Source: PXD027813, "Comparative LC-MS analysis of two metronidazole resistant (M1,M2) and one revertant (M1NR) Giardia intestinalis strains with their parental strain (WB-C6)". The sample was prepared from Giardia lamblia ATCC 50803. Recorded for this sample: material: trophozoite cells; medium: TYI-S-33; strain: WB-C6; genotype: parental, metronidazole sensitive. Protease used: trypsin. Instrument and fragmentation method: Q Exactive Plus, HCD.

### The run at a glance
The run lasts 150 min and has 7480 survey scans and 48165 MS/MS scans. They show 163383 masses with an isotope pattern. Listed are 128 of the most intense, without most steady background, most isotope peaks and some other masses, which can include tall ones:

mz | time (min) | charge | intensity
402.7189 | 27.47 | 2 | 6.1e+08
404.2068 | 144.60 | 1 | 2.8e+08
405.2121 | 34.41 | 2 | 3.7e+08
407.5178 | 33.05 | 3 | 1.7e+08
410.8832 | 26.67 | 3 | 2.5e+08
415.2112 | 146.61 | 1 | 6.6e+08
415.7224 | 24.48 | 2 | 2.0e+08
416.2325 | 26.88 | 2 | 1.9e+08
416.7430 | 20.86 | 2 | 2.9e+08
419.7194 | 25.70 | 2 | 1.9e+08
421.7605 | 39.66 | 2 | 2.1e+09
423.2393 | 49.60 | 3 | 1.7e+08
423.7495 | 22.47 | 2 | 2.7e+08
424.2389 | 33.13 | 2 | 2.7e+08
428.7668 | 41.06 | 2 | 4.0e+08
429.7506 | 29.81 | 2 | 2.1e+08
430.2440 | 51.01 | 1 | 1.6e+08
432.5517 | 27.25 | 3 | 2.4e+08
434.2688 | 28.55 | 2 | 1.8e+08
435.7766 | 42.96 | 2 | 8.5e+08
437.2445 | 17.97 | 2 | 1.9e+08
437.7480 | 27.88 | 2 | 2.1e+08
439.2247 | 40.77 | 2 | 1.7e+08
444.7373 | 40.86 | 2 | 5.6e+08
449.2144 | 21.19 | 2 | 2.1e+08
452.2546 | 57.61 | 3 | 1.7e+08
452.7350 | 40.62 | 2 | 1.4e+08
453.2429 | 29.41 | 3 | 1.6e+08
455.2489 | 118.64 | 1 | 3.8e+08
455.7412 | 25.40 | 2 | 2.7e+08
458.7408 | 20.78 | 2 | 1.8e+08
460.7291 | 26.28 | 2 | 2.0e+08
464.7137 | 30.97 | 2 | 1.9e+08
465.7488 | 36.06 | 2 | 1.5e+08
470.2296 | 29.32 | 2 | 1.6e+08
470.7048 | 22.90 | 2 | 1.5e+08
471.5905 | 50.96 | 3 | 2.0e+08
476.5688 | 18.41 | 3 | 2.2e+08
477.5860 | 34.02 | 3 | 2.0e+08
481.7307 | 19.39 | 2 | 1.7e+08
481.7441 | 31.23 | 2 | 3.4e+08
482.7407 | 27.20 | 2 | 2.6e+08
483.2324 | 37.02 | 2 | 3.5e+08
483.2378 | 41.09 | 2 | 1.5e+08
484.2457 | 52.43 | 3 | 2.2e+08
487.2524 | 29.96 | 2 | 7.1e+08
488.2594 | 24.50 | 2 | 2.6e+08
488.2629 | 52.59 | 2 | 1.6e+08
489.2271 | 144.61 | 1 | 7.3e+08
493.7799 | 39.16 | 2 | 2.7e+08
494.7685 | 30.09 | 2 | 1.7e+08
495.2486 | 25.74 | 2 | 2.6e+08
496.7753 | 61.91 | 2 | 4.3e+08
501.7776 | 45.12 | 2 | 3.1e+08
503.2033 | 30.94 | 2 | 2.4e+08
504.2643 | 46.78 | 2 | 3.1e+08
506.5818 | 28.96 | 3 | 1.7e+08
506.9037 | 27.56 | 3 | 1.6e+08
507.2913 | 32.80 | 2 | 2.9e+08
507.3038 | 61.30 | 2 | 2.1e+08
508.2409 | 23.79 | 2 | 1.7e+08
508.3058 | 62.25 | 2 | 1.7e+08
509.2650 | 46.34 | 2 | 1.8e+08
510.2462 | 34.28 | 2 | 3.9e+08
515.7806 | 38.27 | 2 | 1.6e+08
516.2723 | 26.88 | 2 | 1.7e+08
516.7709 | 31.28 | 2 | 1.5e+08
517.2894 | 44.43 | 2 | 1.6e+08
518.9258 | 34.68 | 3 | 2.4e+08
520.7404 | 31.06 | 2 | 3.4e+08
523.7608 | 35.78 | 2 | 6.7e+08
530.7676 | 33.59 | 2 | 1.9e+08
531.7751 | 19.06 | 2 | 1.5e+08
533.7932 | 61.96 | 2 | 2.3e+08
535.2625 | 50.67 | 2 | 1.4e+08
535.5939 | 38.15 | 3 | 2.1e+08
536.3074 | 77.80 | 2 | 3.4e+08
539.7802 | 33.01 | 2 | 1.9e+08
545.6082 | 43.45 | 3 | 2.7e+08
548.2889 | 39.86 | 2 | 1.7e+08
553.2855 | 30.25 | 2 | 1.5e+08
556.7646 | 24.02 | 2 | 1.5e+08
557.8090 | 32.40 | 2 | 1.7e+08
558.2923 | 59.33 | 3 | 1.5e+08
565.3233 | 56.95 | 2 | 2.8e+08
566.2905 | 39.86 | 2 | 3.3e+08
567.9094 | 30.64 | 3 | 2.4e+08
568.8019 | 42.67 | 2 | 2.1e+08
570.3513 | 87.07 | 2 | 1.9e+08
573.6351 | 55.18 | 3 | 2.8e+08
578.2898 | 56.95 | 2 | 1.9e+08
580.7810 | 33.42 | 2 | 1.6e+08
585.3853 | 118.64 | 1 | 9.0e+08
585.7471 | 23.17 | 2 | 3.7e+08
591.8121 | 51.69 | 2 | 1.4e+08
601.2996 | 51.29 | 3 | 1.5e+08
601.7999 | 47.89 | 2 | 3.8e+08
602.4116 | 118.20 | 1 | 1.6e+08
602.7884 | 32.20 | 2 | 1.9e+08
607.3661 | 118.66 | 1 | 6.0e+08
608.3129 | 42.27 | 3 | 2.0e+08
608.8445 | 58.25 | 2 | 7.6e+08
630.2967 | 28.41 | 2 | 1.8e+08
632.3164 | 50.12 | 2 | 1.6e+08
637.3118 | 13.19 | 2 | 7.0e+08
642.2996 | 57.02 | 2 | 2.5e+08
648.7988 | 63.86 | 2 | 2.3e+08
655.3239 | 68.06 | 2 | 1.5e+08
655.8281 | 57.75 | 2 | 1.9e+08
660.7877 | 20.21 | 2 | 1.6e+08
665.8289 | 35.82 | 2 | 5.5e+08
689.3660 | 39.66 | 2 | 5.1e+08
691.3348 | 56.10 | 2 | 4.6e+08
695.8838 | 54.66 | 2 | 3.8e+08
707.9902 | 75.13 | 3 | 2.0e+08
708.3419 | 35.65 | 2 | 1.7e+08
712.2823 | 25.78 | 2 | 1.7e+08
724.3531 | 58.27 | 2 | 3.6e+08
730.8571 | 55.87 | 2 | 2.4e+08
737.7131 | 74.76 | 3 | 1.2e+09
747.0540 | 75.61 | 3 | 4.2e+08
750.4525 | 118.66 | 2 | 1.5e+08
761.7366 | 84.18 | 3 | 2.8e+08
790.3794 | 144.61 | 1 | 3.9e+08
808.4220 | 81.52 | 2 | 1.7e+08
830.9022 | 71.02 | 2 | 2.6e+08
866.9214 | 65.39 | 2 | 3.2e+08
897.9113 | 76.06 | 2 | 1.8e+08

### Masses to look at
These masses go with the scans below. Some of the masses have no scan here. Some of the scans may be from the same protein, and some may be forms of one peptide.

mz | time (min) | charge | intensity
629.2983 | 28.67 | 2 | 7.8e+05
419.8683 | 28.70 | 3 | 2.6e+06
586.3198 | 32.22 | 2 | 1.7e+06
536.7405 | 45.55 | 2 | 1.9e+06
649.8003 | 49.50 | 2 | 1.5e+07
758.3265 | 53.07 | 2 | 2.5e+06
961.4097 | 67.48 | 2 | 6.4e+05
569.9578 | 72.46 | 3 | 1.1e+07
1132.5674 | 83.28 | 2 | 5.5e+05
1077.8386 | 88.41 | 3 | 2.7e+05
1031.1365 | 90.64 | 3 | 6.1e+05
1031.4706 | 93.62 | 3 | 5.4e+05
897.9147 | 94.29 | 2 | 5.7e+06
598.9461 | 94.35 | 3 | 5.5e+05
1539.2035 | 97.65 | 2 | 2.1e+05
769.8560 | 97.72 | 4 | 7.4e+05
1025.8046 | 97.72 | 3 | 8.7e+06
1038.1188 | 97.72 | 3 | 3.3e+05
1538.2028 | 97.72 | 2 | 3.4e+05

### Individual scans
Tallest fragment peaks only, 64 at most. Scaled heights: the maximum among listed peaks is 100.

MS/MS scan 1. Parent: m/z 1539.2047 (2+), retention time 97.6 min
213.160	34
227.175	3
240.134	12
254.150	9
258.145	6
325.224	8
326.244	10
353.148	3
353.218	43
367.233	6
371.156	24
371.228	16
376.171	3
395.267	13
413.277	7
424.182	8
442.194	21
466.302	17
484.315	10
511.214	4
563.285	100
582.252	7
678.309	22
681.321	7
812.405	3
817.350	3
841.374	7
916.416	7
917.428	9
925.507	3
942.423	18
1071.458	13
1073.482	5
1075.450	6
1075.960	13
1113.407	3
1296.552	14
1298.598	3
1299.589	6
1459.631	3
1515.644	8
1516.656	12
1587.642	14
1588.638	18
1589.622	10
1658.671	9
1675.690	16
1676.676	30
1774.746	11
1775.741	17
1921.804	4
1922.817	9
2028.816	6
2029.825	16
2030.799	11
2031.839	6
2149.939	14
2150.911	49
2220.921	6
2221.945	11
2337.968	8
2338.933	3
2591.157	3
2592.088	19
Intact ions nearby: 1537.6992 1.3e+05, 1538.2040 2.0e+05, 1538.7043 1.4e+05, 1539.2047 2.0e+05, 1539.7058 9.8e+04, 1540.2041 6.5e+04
Putative IDs:
- VIISAPSADAPMFVC[Carbamidomethyl]GC[Carbamidomethyl]NLETYDPSTMK with an M+3 precursor	medium, 80%
- VIISAPSADAPMFVC[Carbamidomethyl]GC[Carbamidomethyl]N[Deamidated]LETYDPSTMK with an M+2 precursor	very low, 15%
The extra dalton could be deamidation or an isotope peak.
From: Glyceraldehyde-3-phosphate dehydrogenase 1 (GAP1, P53429)
Explained peaks (top candidate):
213.160 → b2
227.175 → internal II
326.244 → b3
371.156 → internal PSAD
376.171 → internal PMF
395.267 → b4-H2O
413.277 → b4
442.194 → internal PSADA
466.302 → b5-H2O
484.315 → b5
563.285 → y5
678.309 → y6
841.374 → y7
925.507 → b10
942.423 → y8
1071.458 → y9
1075.450 → y18 2+
1075.960 → y18 2+ 13C
1298.598 → y11
1515.644 → y13
1516.656 → y13 13C
1658.671 → y14-NH3
1675.690 → y14
1774.746 → y15
1775.741 → y15 13C
1921.804 → y16
1922.817 → y16 13C
2149.939 → y18
2220.921 → y19
2591.157 → b24-H2O

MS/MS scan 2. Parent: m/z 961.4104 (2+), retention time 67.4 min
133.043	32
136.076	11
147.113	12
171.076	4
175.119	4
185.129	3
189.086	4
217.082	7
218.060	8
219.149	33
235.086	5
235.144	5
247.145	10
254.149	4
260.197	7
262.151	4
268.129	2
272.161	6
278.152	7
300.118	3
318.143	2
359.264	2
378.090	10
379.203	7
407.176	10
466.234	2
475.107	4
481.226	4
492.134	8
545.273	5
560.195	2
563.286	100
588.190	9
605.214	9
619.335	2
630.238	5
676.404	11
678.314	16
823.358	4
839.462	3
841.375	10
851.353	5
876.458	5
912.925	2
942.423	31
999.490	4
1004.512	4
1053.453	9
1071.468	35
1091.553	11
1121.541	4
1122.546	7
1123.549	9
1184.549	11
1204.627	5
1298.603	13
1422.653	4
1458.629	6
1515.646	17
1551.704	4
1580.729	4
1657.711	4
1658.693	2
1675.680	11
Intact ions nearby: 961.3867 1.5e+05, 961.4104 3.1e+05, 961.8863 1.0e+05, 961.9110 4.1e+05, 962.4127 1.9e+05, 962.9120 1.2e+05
Putative IDs:
- FVC[Carbamidomethyl]GC[Carbamidomethyl]NLETYDPSTMK	high, 99%
From: Glyceraldehyde-3-phosphate dehydrogenase 1 (GAP1, P53429)
Explained peaks:
133.043 → imm(C(cam))
136.076 → imm(Y)
147.113 → y1
171.076 → internal ST-H2O
189.086 → internal ST
218.060 → internal C[Carbamidomethyl]G
219.149 → a2
247.145 → b2
278.152 → y2
300.118 → internal DPS
378.090 → internal C[Carbamidomethyl]GC[Carbamidomethyl]
379.203 → y3
407.176 → b3
466.234 → y4
492.134 → internal C[Carbamidomethyl]GC[Carbamidomethyl]N
545.273 → y5-H2O
563.286 → y5
678.314 → y6
823.358 → y7-H2O
841.375 → y7
851.353 → b7
942.423 → y8
1053.453 → y9-H2O
1071.468 → y9
1184.549 → y10
1298.603 → y11
1458.629 → y12
1515.646 → y13
1675.680 → y14

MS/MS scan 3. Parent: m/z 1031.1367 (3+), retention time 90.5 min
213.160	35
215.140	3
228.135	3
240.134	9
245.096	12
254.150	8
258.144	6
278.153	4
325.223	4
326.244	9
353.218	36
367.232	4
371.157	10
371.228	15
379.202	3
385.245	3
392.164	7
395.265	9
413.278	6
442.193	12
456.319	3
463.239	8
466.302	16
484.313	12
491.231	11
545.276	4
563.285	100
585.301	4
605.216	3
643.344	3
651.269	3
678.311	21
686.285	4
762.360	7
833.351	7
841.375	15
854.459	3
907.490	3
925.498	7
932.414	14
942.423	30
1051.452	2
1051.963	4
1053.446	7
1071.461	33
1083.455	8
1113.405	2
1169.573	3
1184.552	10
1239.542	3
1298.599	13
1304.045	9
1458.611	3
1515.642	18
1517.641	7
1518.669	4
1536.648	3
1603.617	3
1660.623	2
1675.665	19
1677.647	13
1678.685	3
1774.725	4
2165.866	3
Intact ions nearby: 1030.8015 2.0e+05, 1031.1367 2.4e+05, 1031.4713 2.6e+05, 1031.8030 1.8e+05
Putative IDs:
- VIISAPSADAPM[Oxidation]FVC[Carbamidomethyl]GC[Carbamidomethyl]NLETYDPSTMK with an M+1 precursor	high, 99%
From: Glyceraldehyde-3-phosphate dehydrogenase 1 (GAP1, P53429)
Explained peaks:
213.160 → b2
228.135 → internal NL
245.096 → internal PM[Oxidation]
278.153 → y2
326.244 → b3
371.157 → internal PSAD
379.202 → y3
385.245 → internal IISA
392.164 → internal PM[Oxidation]F
395.265 → b4-H2O
413.278 → b4
442.193 → internal PSADA
456.319 → a5
466.302 → b5-H2O
484.313 → b5
491.231 → internal PM[Oxidation]FV
545.276 → y5-H2O
563.285 → y5
678.311 → y6
841.375 → y7
854.459 → b9
907.490 → b10-H2O
925.498 → b10
942.423 → y8
1051.452 → y18-CH4SO 2+
1053.446 → y9-H2O
1071.461 → y9
1083.455 → y18 2+
1169.573 → b12
1184.552 → y10
1298.599 → y11
1304.045 → y23 2+
1458.611 → y12
1515.642 → y13
1675.665 → y14
1774.725 → y15

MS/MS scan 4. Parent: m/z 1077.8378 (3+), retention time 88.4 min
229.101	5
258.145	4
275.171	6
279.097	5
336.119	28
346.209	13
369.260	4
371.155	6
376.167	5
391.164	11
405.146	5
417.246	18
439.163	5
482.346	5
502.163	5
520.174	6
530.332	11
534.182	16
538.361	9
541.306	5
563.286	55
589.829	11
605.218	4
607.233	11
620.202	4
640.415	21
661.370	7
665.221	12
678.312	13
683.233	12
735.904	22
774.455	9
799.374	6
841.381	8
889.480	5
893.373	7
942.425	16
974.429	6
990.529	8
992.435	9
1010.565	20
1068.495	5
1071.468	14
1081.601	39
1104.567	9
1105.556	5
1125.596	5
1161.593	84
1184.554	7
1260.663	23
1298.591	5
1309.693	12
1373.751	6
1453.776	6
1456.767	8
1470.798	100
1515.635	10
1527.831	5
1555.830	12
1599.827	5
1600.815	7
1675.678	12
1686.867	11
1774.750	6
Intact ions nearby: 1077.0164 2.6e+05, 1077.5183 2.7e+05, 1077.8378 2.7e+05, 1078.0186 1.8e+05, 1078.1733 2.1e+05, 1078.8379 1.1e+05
Putative IDs:
- RVIISAPSADAPMFVC[Carbamidomethyl]GC[Carbamidomethyl]NLETYDPSTMK with an M+1 precursor	high, 99%
From: Glyceraldehyde-3-phosphate dehydrogenase 1 (GAP1, P53429)
Explained peaks:
369.260 → b3
371.155 → internal PSAD
376.167 → internal PMF
482.346 → b4
541.306 → b11 2+
563.286 → y5
589.829 → b12 2+
640.415 → b6
678.312 → y6
841.381 → y7
942.425 → y8
1010.565 → b10
1071.468 → y9
1081.601 → b11
1184.554 → y10
1298.591 → y11
1309.693 → b13
1456.767 → b14
1515.635 → y13
1527.831 → a15
1555.830 → b15
1675.678 → y14
1774.750 → y15

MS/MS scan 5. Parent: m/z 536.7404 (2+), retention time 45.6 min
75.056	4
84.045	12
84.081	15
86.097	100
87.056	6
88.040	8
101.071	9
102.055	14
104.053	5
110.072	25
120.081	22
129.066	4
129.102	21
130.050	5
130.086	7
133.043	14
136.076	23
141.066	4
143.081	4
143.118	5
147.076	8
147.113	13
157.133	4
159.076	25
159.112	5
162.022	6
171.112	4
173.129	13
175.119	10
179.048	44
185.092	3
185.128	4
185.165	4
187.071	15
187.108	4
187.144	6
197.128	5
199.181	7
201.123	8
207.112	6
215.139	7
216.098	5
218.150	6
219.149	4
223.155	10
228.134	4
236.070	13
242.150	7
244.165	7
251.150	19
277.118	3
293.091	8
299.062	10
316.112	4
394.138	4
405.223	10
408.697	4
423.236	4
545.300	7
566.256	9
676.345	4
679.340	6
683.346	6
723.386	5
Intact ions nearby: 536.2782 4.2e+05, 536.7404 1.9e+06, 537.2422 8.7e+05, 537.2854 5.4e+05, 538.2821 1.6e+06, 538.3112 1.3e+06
Putative IDs:
- DAELHITGGC[Carbamidomethyl]	high, 99%
From: Glyceraldehyde-3-phosphate dehydrogenase 1 (GAP1, P53429)
Explained peaks:
84.045 → imm(E-H2O)
86.097 → imm(L/I)
88.040 → a1
102.055 → imm(E)
110.072 → imm(H)
133.043 → imm(C(cam))
159.076 → a2
179.048 → y1
187.071 → b2
216.098 → internal TGG
236.070 → y2
293.091 → y3
316.112 → b3
394.138 → y4
566.256 → b5
679.340 → b6

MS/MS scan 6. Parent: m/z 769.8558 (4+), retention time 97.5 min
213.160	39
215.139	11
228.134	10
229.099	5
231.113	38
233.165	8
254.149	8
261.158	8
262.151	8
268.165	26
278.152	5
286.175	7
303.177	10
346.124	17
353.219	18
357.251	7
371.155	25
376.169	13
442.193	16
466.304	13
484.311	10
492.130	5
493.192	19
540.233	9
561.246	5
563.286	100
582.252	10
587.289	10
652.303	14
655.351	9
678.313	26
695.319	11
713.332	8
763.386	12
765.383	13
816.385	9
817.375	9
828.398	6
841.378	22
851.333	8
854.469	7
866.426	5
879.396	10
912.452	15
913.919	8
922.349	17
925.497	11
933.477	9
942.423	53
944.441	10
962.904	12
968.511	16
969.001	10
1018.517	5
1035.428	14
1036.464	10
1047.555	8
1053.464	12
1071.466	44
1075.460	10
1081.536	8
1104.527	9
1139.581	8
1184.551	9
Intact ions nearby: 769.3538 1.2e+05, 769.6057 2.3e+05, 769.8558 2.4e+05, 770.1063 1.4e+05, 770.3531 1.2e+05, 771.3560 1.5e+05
Putative IDs:
- VIISAPSADAPMFVC[Carbamidomethyl]GC[Carbamidomethyl]NLETYDPSTMK with an M+2 precursor	fairly high, 90%
From: Glyceraldehyde-3-phosphate dehydrogenase 1 (GAP1, P53429)
Explained peaks:
213.160 → b2
278.152 → y2
371.155 → internal PSAD
376.169 → internal PMF
442.193 → internal PSADA
466.304 → b5-H2O
484.311 → b5
492.130 → internal C[Carbamidomethyl]GC[Carbamidomethyl]N
563.286 → y5
678.313 → y6
841.378 → y7
854.469 → b9
925.497 → b10
942.423 → y8
1053.464 → y9-H2O
1071.466 → y9
1075.460 → y18 2+
1184.551 → y10

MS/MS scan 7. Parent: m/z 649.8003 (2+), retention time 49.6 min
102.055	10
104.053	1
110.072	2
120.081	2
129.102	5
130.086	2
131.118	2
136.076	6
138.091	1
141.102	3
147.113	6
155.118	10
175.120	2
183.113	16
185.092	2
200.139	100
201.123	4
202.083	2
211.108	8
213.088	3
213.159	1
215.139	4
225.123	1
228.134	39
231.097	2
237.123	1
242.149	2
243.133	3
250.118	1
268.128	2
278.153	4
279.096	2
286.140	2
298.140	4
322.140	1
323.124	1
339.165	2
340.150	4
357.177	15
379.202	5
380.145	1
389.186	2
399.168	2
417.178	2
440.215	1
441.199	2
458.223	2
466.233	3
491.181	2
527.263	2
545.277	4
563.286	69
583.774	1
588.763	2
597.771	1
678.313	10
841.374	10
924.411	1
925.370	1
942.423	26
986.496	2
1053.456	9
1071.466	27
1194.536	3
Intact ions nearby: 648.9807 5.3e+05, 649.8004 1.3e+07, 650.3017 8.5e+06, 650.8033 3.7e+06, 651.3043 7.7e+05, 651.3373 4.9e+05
Against scan 2, the neutral mass is about 623.22 Da lighter. Recurring here: scan 2's y2, y3, y4, y5, y6, y7, y8 and y9. Moved by the same mass: scan 2's b7 to 228.134 (b2 here).
Putative IDs:
- NLETYDPSTMK	high, 99%
From: Glyceraldehyde-3-phosphate dehydrogenase 1 (GAP1, P53429)
Explained peaks:
102.055 → imm(E)
104.053 → imm(M)
129.102 → y1-H2O
130.086 → y1-NH3
136.076 → imm(Y)
147.113 → y1
185.092 → internal PS
200.139 → a2
211.108 → b2-NH3
213.088 → internal DP
215.139 → internal LE-CO
225.123 → internal LE-H2O
228.134 → b2
231.097 → internal ET
243.133 → internal LE
268.128 → internal PST-H2O
278.153 → y2
279.096 → internal YD
286.140 → internal PST
339.165 → b3-H2O
340.150 → b3-NH3
357.177 → b3
379.202 → y3
380.145 → internal TYD
417.178 → internal PSTM
440.215 → b4-H2O
441.199 → b4-NH3
458.223 → b4
466.233 → y4
545.277 → y5-H2O
563.286 → y5
583.774 → y10-H2O 2+
678.313 → y6
841.374 → y7
924.411 → y8-H2O
942.423 → y8
1053.456 → y9-H2O
1071.466 → y9

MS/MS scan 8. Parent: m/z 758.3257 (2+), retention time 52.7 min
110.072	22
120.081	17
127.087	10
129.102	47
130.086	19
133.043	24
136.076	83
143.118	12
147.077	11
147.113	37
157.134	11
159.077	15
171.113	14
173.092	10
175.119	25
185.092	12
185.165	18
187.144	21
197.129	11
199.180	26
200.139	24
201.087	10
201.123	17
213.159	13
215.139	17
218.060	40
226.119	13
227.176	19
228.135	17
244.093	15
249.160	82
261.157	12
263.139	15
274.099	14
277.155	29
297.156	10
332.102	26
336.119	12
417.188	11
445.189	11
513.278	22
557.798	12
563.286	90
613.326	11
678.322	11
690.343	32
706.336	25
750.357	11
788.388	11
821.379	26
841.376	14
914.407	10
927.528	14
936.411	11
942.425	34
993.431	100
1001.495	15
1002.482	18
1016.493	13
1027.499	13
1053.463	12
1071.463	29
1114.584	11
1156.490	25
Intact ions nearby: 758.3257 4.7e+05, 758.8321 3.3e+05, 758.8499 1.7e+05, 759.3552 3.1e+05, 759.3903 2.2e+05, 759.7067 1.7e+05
Relative to scan 7, this peptide measures about 217.05 Da heavier. Recurring here: scan 7's y1, y5, y7, y8 and y9. Moved by the same mass: scan 7's b2 to 445.189 (b4 here).
Putative IDs:
- GC[Carbamidomethyl]NLETYDPSTMK	high, 99%
From: Glyceraldehyde-3-phosphate dehydrogenase 1 (GAP1, P53429)
Explained peaks:
129.102 → y1-H2O
130.086 → y1-NH3
133.043 → imm(C(cam))
136.076 → imm(Y)
147.113 → y1
218.060 → b2
332.102 → b3
417.188 → a4
445.189 → b4
563.286 → y5
841.376 → y7
942.425 → y8
1053.463 → y9-H2O
1071.463 → y9

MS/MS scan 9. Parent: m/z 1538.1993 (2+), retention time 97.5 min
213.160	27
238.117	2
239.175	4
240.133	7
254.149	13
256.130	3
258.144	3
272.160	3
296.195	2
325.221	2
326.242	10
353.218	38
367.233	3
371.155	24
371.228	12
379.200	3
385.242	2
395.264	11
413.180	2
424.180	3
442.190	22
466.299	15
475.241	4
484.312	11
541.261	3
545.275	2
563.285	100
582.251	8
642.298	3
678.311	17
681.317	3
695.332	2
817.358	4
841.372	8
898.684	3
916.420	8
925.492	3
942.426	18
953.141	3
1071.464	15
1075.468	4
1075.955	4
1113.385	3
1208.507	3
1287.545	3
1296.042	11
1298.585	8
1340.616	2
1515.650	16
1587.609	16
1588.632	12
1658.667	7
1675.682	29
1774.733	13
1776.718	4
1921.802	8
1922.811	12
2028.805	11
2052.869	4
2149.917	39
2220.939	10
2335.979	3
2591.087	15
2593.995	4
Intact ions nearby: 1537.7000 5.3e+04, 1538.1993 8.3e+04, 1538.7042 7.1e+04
Putative IDs:
- VIISAPSADAPMFVC[Carbamidomethyl]GC[Carbamidomethyl]NLETYDPSTMK with an M+1 precursor	high, 99%
From: Glyceraldehyde-3-phosphate dehydrogenase 1 (GAP1, P53429)
Explained peaks:
213.160 → b2
238.117 → internal SAP-H2O
254.149 → internal ISA-H2O
256.130 → internal SAP
272.160 → internal ISA
326.242 → b3
371.155 → internal PSAD
379.200 → y3
385.242 → internal IISA
395.264 → b4-H2O
442.190 → internal PSADA
466.299 → b5-H2O
484.312 → b5
545.275 → y5-H2O
563.285 → y5
678.311 → y6
841.372 → y7
925.492 → b10
942.426 → y8
1071.464 → y9
1075.468 → y18 2+
1287.545 → y23-NH3 2+
1296.042 → y23 2+
1298.585 → y11
1515.650 → y13
1658.667 → y14-NH3
1675.682 → y14
1774.733 → y15
1921.802 → y16
1922.811 → y16 13C
2052.869 → y17
2149.917 → y18
2220.939 → y19
2335.979 → y20
2591.087 → y23

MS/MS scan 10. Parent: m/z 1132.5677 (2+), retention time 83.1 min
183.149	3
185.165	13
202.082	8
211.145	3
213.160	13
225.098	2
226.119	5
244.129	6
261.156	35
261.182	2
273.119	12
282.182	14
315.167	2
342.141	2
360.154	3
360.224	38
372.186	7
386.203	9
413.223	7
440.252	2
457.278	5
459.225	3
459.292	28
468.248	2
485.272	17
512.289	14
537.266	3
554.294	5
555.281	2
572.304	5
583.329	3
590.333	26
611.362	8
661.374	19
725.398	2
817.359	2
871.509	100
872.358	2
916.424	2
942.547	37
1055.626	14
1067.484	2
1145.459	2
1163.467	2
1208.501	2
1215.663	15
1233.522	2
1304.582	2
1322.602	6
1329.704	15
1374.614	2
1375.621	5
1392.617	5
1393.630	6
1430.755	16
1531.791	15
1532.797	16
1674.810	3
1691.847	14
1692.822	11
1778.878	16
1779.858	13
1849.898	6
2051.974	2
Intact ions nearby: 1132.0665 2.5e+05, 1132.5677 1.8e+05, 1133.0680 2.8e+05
Putative IDs:
- VISNASC[Carbamidomethyl]TTNC[Carbamidomethyl]LAPLAMVVNK with an M+1 precursor	high, 99%
From: Glyceraldehyde-3-phosphate dehydrogenase 1 (GAP1, P53429)
Explained peaks:
183.149 → internal PL-CO
185.165 → a2
202.082 → internal SN
211.145 → internal PL
213.160 → b2
244.129 → y2-NH3
261.156 → y2
273.119 → internal SNA
282.182 → b3-H2O
315.167 → internal ISN
360.154 → internal SNAS
360.224 → y3
386.203 → internal ISNA
413.223 → internal PLAM
457.278 → a5
459.292 → y4
468.248 → b5-NH3
485.272 → b5
512.289 → internal PLAMV
554.294 → b6-H2O
555.281 → b6-NH3
572.304 → b6
590.333 → y5
611.362 → internal PLAMVV
661.374 → y6
871.509 → y8
916.424 → b9-H2O
942.547 → y9
1055.626 → y10
1208.501 → b11
1215.663 → y11
1329.704 → y12
1374.614 → b13-H2O
1375.621 → b13-H2O 13C
1392.617 → b13
1393.630 → b13 13C
1430.755 → y13
1531.791 → y14
1532.797 → y14 13C
1674.810 → y15-NH3
1691.847 → y15
1778.878 → y16
1849.898 → y17

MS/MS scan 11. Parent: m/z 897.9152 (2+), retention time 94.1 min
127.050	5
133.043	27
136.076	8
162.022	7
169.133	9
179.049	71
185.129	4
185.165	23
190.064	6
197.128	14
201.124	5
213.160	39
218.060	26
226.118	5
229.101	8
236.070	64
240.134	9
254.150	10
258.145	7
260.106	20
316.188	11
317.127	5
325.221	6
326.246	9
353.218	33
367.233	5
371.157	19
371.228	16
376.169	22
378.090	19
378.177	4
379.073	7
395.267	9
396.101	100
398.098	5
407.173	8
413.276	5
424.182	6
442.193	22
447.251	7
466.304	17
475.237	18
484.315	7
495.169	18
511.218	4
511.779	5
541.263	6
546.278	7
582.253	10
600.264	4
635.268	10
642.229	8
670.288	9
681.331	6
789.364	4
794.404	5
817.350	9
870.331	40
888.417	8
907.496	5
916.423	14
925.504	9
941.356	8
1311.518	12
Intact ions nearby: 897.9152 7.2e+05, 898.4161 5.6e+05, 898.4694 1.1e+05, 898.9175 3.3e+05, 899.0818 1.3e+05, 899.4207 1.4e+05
Putative IDs:
- VIISAPSADAPMFVC[Carbamidomethyl]GC[Carbamidomethyl]	high, 99%
From: Glyceraldehyde-3-phosphate dehydrogenase 1 (GAP1, P53429)
Explained peaks:
133.043 → imm(C(cam))
179.049 → y1
185.165 → a2
201.124 → internal IS
213.160 → b2
218.060 → y2-H2O
229.101 → internal PM
236.070 → y2
260.106 → internal VC[Carbamidomethyl]
317.127 → internal VC[Carbamidomethyl]G
326.246 → b3
371.157 → internal PSAD
376.169 → internal PMF
378.090 → y3-H2O
395.267 → b4-H2O
396.101 → y3
407.173 → internal FVC[Carbamidomethyl]
413.276 → b4
442.193 → internal PSADA
466.304 → b5-H2O
475.237 → internal PMFV
484.315 → b5
495.169 → y4
635.268 → internal PMFVC[Carbamidomethyl]
870.331 → y7
907.496 → b10-H2O
925.504 → b10
1311.518 → y12

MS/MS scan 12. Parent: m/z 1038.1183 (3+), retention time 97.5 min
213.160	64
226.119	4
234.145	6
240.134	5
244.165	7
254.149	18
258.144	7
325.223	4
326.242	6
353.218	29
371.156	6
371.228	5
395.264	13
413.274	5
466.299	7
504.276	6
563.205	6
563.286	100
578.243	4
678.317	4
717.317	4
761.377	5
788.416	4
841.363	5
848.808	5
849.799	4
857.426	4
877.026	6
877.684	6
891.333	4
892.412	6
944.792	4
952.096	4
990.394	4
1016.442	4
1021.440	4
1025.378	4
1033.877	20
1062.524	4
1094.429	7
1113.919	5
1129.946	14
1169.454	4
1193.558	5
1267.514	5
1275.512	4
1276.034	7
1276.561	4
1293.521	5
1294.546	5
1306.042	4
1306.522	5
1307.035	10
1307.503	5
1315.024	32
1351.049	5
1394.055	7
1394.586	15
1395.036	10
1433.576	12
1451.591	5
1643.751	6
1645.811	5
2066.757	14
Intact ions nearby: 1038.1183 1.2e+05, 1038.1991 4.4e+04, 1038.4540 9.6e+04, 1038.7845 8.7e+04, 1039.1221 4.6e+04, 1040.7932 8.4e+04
Putative IDs:
- VIISAPSADAPMFVC[Carbamidomethyl]GC[Carbamidomethyl]NLETYDPSTMK plus a calcium ion in place of two protons (+37.947 Da), site not determined	low, 40%
From: Glyceraldehyde-3-phosphate dehydrogenase 1 (GAP1, P53429), if the peptide is right
Explained peaks:
213.160 → b2
326.242 → b3
371.156 → internal PSAD
395.264 → b4-H2O
413.274 → b4
466.299 → b5-H2O
563.286 → y5
678.317 → y6
848.808 → y14-NH3 2+
1094.429 → y18 2+
1129.946 → y19 2+
1306.522 → y23-NH3 2+
1307.035 → y23-NH3 2+ 13C
1315.024 → y23 2+
1394.055 → y25 2+

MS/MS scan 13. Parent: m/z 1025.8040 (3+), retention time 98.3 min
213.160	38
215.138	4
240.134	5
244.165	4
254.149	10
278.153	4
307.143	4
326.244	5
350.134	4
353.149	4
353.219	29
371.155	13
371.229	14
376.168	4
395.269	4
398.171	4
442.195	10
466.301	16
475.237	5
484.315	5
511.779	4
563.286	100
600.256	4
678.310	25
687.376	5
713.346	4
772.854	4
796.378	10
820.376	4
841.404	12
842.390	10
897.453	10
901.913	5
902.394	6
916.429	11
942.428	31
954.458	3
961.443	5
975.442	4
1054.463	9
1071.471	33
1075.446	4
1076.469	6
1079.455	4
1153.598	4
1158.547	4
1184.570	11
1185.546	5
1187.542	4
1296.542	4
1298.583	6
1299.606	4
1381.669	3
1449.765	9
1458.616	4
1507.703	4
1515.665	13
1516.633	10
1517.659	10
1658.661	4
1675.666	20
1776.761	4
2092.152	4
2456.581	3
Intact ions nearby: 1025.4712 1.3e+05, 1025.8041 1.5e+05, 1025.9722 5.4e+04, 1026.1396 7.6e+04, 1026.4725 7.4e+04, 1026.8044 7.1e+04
Putative IDs:
- VIISAPSADAPMFVC[Carbamidomethyl]GC[Carbamidomethyl]NLETYDPSTMK with an M+1 precursor	high, 99%
From: Glyceraldehyde-3-phosphate dehydrogenase 1 (GAP1, P53429)
Explained peaks:
213.160 → b2
278.153 → y2
326.244 → b3
371.155 → internal PSAD
376.168 → internal PMF
395.269 → b4-H2O
442.195 → internal PSADA
466.301 → b5-H2O
475.237 → internal PMFV
484.315 → b5
563.286 → y5
678.310 → y6
942.428 → y8
1071.471 → y9
1075.446 → y18 2+
1153.598 → b12
1184.570 → y10
1298.583 → y11
1458.616 → y12
1515.665 → y13
1658.661 → y14-NH3
1675.666 → y14

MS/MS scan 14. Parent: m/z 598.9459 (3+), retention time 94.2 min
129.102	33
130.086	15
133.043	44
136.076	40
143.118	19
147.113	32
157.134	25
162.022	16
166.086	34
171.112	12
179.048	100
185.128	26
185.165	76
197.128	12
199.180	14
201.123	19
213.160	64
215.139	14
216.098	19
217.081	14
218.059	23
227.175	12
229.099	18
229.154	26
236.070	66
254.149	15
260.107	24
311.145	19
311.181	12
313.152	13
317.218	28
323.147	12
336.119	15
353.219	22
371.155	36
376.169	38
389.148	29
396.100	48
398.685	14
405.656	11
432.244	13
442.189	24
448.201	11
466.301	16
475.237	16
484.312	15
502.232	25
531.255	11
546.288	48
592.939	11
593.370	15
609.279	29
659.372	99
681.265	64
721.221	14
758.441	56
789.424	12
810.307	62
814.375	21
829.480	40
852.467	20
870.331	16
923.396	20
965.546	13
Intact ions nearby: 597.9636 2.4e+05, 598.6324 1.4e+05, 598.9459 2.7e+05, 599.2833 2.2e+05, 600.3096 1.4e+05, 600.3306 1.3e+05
Same neutral mass as scan 11, at another charge and at about the same time. The peaks in common include that scan's b2, b5, y1, y2, y3 and y7.
Putative IDs:
- VIISAPSADAPMFVC[Carbamidomethyl]GC[Carbamidomethyl]	fairly high, 90%
From: Glyceraldehyde-3-phosphate dehydrogenase 1 (GAP1, P53429)
Explained peaks:
133.043 → imm(C(cam))
179.048 → y1
185.165 → a2
213.160 → b2
218.059 → y2-H2O
236.070 → y2
371.155 → internal PSAD
376.169 → internal PMF
396.100 → y3
466.301 → b5-H2O
475.237 → internal PMFV
484.312 → b5
592.939 → precursor-H2O 3+
870.331 → y7

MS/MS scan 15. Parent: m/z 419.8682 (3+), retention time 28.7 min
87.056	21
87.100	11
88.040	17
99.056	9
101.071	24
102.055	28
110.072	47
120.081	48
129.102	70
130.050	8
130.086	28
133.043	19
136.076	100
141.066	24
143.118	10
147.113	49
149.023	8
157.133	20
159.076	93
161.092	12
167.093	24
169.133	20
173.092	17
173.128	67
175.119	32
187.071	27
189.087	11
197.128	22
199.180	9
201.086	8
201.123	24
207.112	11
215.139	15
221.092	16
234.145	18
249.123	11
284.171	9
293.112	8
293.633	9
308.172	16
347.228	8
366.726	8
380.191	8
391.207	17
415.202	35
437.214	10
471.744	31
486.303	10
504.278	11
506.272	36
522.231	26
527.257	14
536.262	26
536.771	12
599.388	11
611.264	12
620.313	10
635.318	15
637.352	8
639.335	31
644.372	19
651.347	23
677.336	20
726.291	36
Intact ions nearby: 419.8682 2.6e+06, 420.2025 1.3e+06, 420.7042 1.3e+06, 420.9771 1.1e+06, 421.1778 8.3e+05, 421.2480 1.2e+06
Putative IDs:
- DAELH[Carbamidomethyl]ITGGC[Carbamidomethyl]K	fairly high, 90%
From: Glyceraldehyde-3-phosphate dehydrogenase 1 (GAP1, P53429)
Explained peaks:
88.040 → a1
102.055 → imm(E)
110.072 → imm(H)
129.102 → y1-H2O
130.086 → y1-NH3
133.043 → imm(C(cam))
147.113 → y1
159.076 → a2
187.071 → b2
415.202 → y7 2+
437.214 → internal ELH[Carbamidomethyl]
471.744 → y8 2+
522.231 → y5
527.257 → y9-H2O 2+
536.262 → y9 2+
635.318 → y6

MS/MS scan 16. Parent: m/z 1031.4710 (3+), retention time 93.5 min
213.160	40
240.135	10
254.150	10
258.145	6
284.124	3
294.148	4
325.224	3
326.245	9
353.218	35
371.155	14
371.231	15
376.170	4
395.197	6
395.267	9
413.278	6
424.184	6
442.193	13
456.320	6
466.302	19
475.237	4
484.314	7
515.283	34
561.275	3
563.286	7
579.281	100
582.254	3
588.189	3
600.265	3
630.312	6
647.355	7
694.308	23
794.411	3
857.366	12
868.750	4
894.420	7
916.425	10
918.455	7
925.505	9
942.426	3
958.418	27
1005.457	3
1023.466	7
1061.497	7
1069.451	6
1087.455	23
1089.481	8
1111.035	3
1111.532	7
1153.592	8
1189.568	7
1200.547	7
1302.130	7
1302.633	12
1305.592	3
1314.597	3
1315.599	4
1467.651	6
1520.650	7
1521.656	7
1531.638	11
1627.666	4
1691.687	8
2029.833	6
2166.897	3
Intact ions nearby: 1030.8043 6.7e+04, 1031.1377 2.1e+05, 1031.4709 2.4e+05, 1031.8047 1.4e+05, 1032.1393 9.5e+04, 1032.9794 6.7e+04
Putative IDs:
- VIISAPSADAPMFVC[Carbamidomethyl]GC[Carbamidomethyl]NLETYDPSTM[Oxidation]K with an M+2 precursor	high, 99%
From: Glyceraldehyde-3-phosphate dehydrogenase 1 (GAP1, P53429)
Explained peaks:
213.160 → b2
284.124 → internal DAP
294.148 → y2
326.245 → b3
371.155 → internal PSAD
376.170 → internal PMF
395.197 → y3
395.267 → b4-H2O
413.278 → b4
442.193 → internal PSADA
456.320 → a5
466.302 → b5-H2O
475.237 → internal PMFV
484.314 → b5
515.283 → y5-CH4SO
561.275 → y5-H2O
579.281 → y5
630.312 → y6-CH4SO
694.308 → y6
857.366 → y7
894.420 → y8-CH4SO
925.505 → b10
958.418 → y8
1023.466 → y9-CH4SO
1069.451 → y9-H2O
1087.455 → y9
1153.592 → b12
1200.547 → y10
1314.597 → y11
1315.599 → y11 13C
1467.651 → y13-CH4SO
1531.638 → y13
1627.666 → y14-CH4SO
1691.687 → y14

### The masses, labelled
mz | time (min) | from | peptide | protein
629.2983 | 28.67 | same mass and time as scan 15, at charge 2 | DAELH[Carbamidomethyl]ITGGC[Carbamidomethyl]K | GAP1
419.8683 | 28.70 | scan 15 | DAELH[Carbamidomethyl]ITGGC[Carbamidomethyl]K | GAP1
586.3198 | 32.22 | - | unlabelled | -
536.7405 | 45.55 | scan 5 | DAELHITGGC[Carbamidomethyl] | GAP1
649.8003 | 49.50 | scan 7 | NLETYDPSTMK | GAP1
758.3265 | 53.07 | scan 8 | GC[Carbamidomethyl]NLETYDPSTMK | GAP1
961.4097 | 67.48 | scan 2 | FVC[Carbamidomethyl]GC[Carbamidomethyl]NLETYDPSTMK | GAP1
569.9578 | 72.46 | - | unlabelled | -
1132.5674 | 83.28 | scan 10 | VISNASC[Carbamidomethyl]TTNC[Carbamidomethyl]LAPLAMVVNK with an M+1 precursor | GAP1
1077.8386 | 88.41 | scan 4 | RVIISAPSADAPMFVC[Carbamidomethyl]GC[Carbamidomethyl]NLETYDPSTMK with an M+1 precursor | GAP1
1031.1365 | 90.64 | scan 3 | VIISAPSADAPM[Oxidation]FVC[Carbamidomethyl]GC[Carbamidomethyl]NLETYDPSTMK with an M+1 precursor | GAP1
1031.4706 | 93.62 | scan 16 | VIISAPSADAPMFVC[Carbamidomethyl]GC[Carbamidomethyl]NLETYDPSTM[Oxidation]K with an M+2 precursor | GAP1
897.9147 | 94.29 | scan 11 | VIISAPSADAPMFVC[Carbamidomethyl]GC[Carbamidomethyl] | GAP1
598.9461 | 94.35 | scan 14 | VIISAPSADAPMFVC[Carbamidomethyl]GC[Carbamidomethyl] | GAP1
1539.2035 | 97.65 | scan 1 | VIISAPSADAPMFVC[Carbamidomethyl]GC[Carbamidomethyl]NLETYDPSTMK with an M+3 precursor (uncertain) | GAP1
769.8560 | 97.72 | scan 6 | VIISAPSADAPMFVC[Carbamidomethyl]GC[Carbamidomethyl]NLETYDPSTMK with an M+2 precursor | GAP1
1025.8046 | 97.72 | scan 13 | VIISAPSADAPMFVC[Carbamidomethyl]GC[Carbamidomethyl]NLETYDPSTMK with an M+1 precursor | GAP1
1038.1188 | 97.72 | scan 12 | VIISAPSADAPMFVC[Carbamidomethyl]GC[Carbamidomethyl]NLETYDPSTMK + a calcium ion in place of two protons (+37.947 Da) (site open) (only a guess) | GAP1, if the peptide is right
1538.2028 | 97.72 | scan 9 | VIISAPSADAPMFVC[Carbamidomethyl]GC[Carbamidomethyl]NLETYDPSTMK with an M+1 precursor | GAP1

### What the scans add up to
- Scans 1, 2, 3, 4, 5, 6, 7, 8, 9, 10, 11, 13, 14, 15 and 16: 9 peptides of Glyceraldehyde-3-phosphate dehydrogenase 1 (GAP1, P53429). These scans cover residues 106-166 of its 337 residues. Scan 12 may belong here too.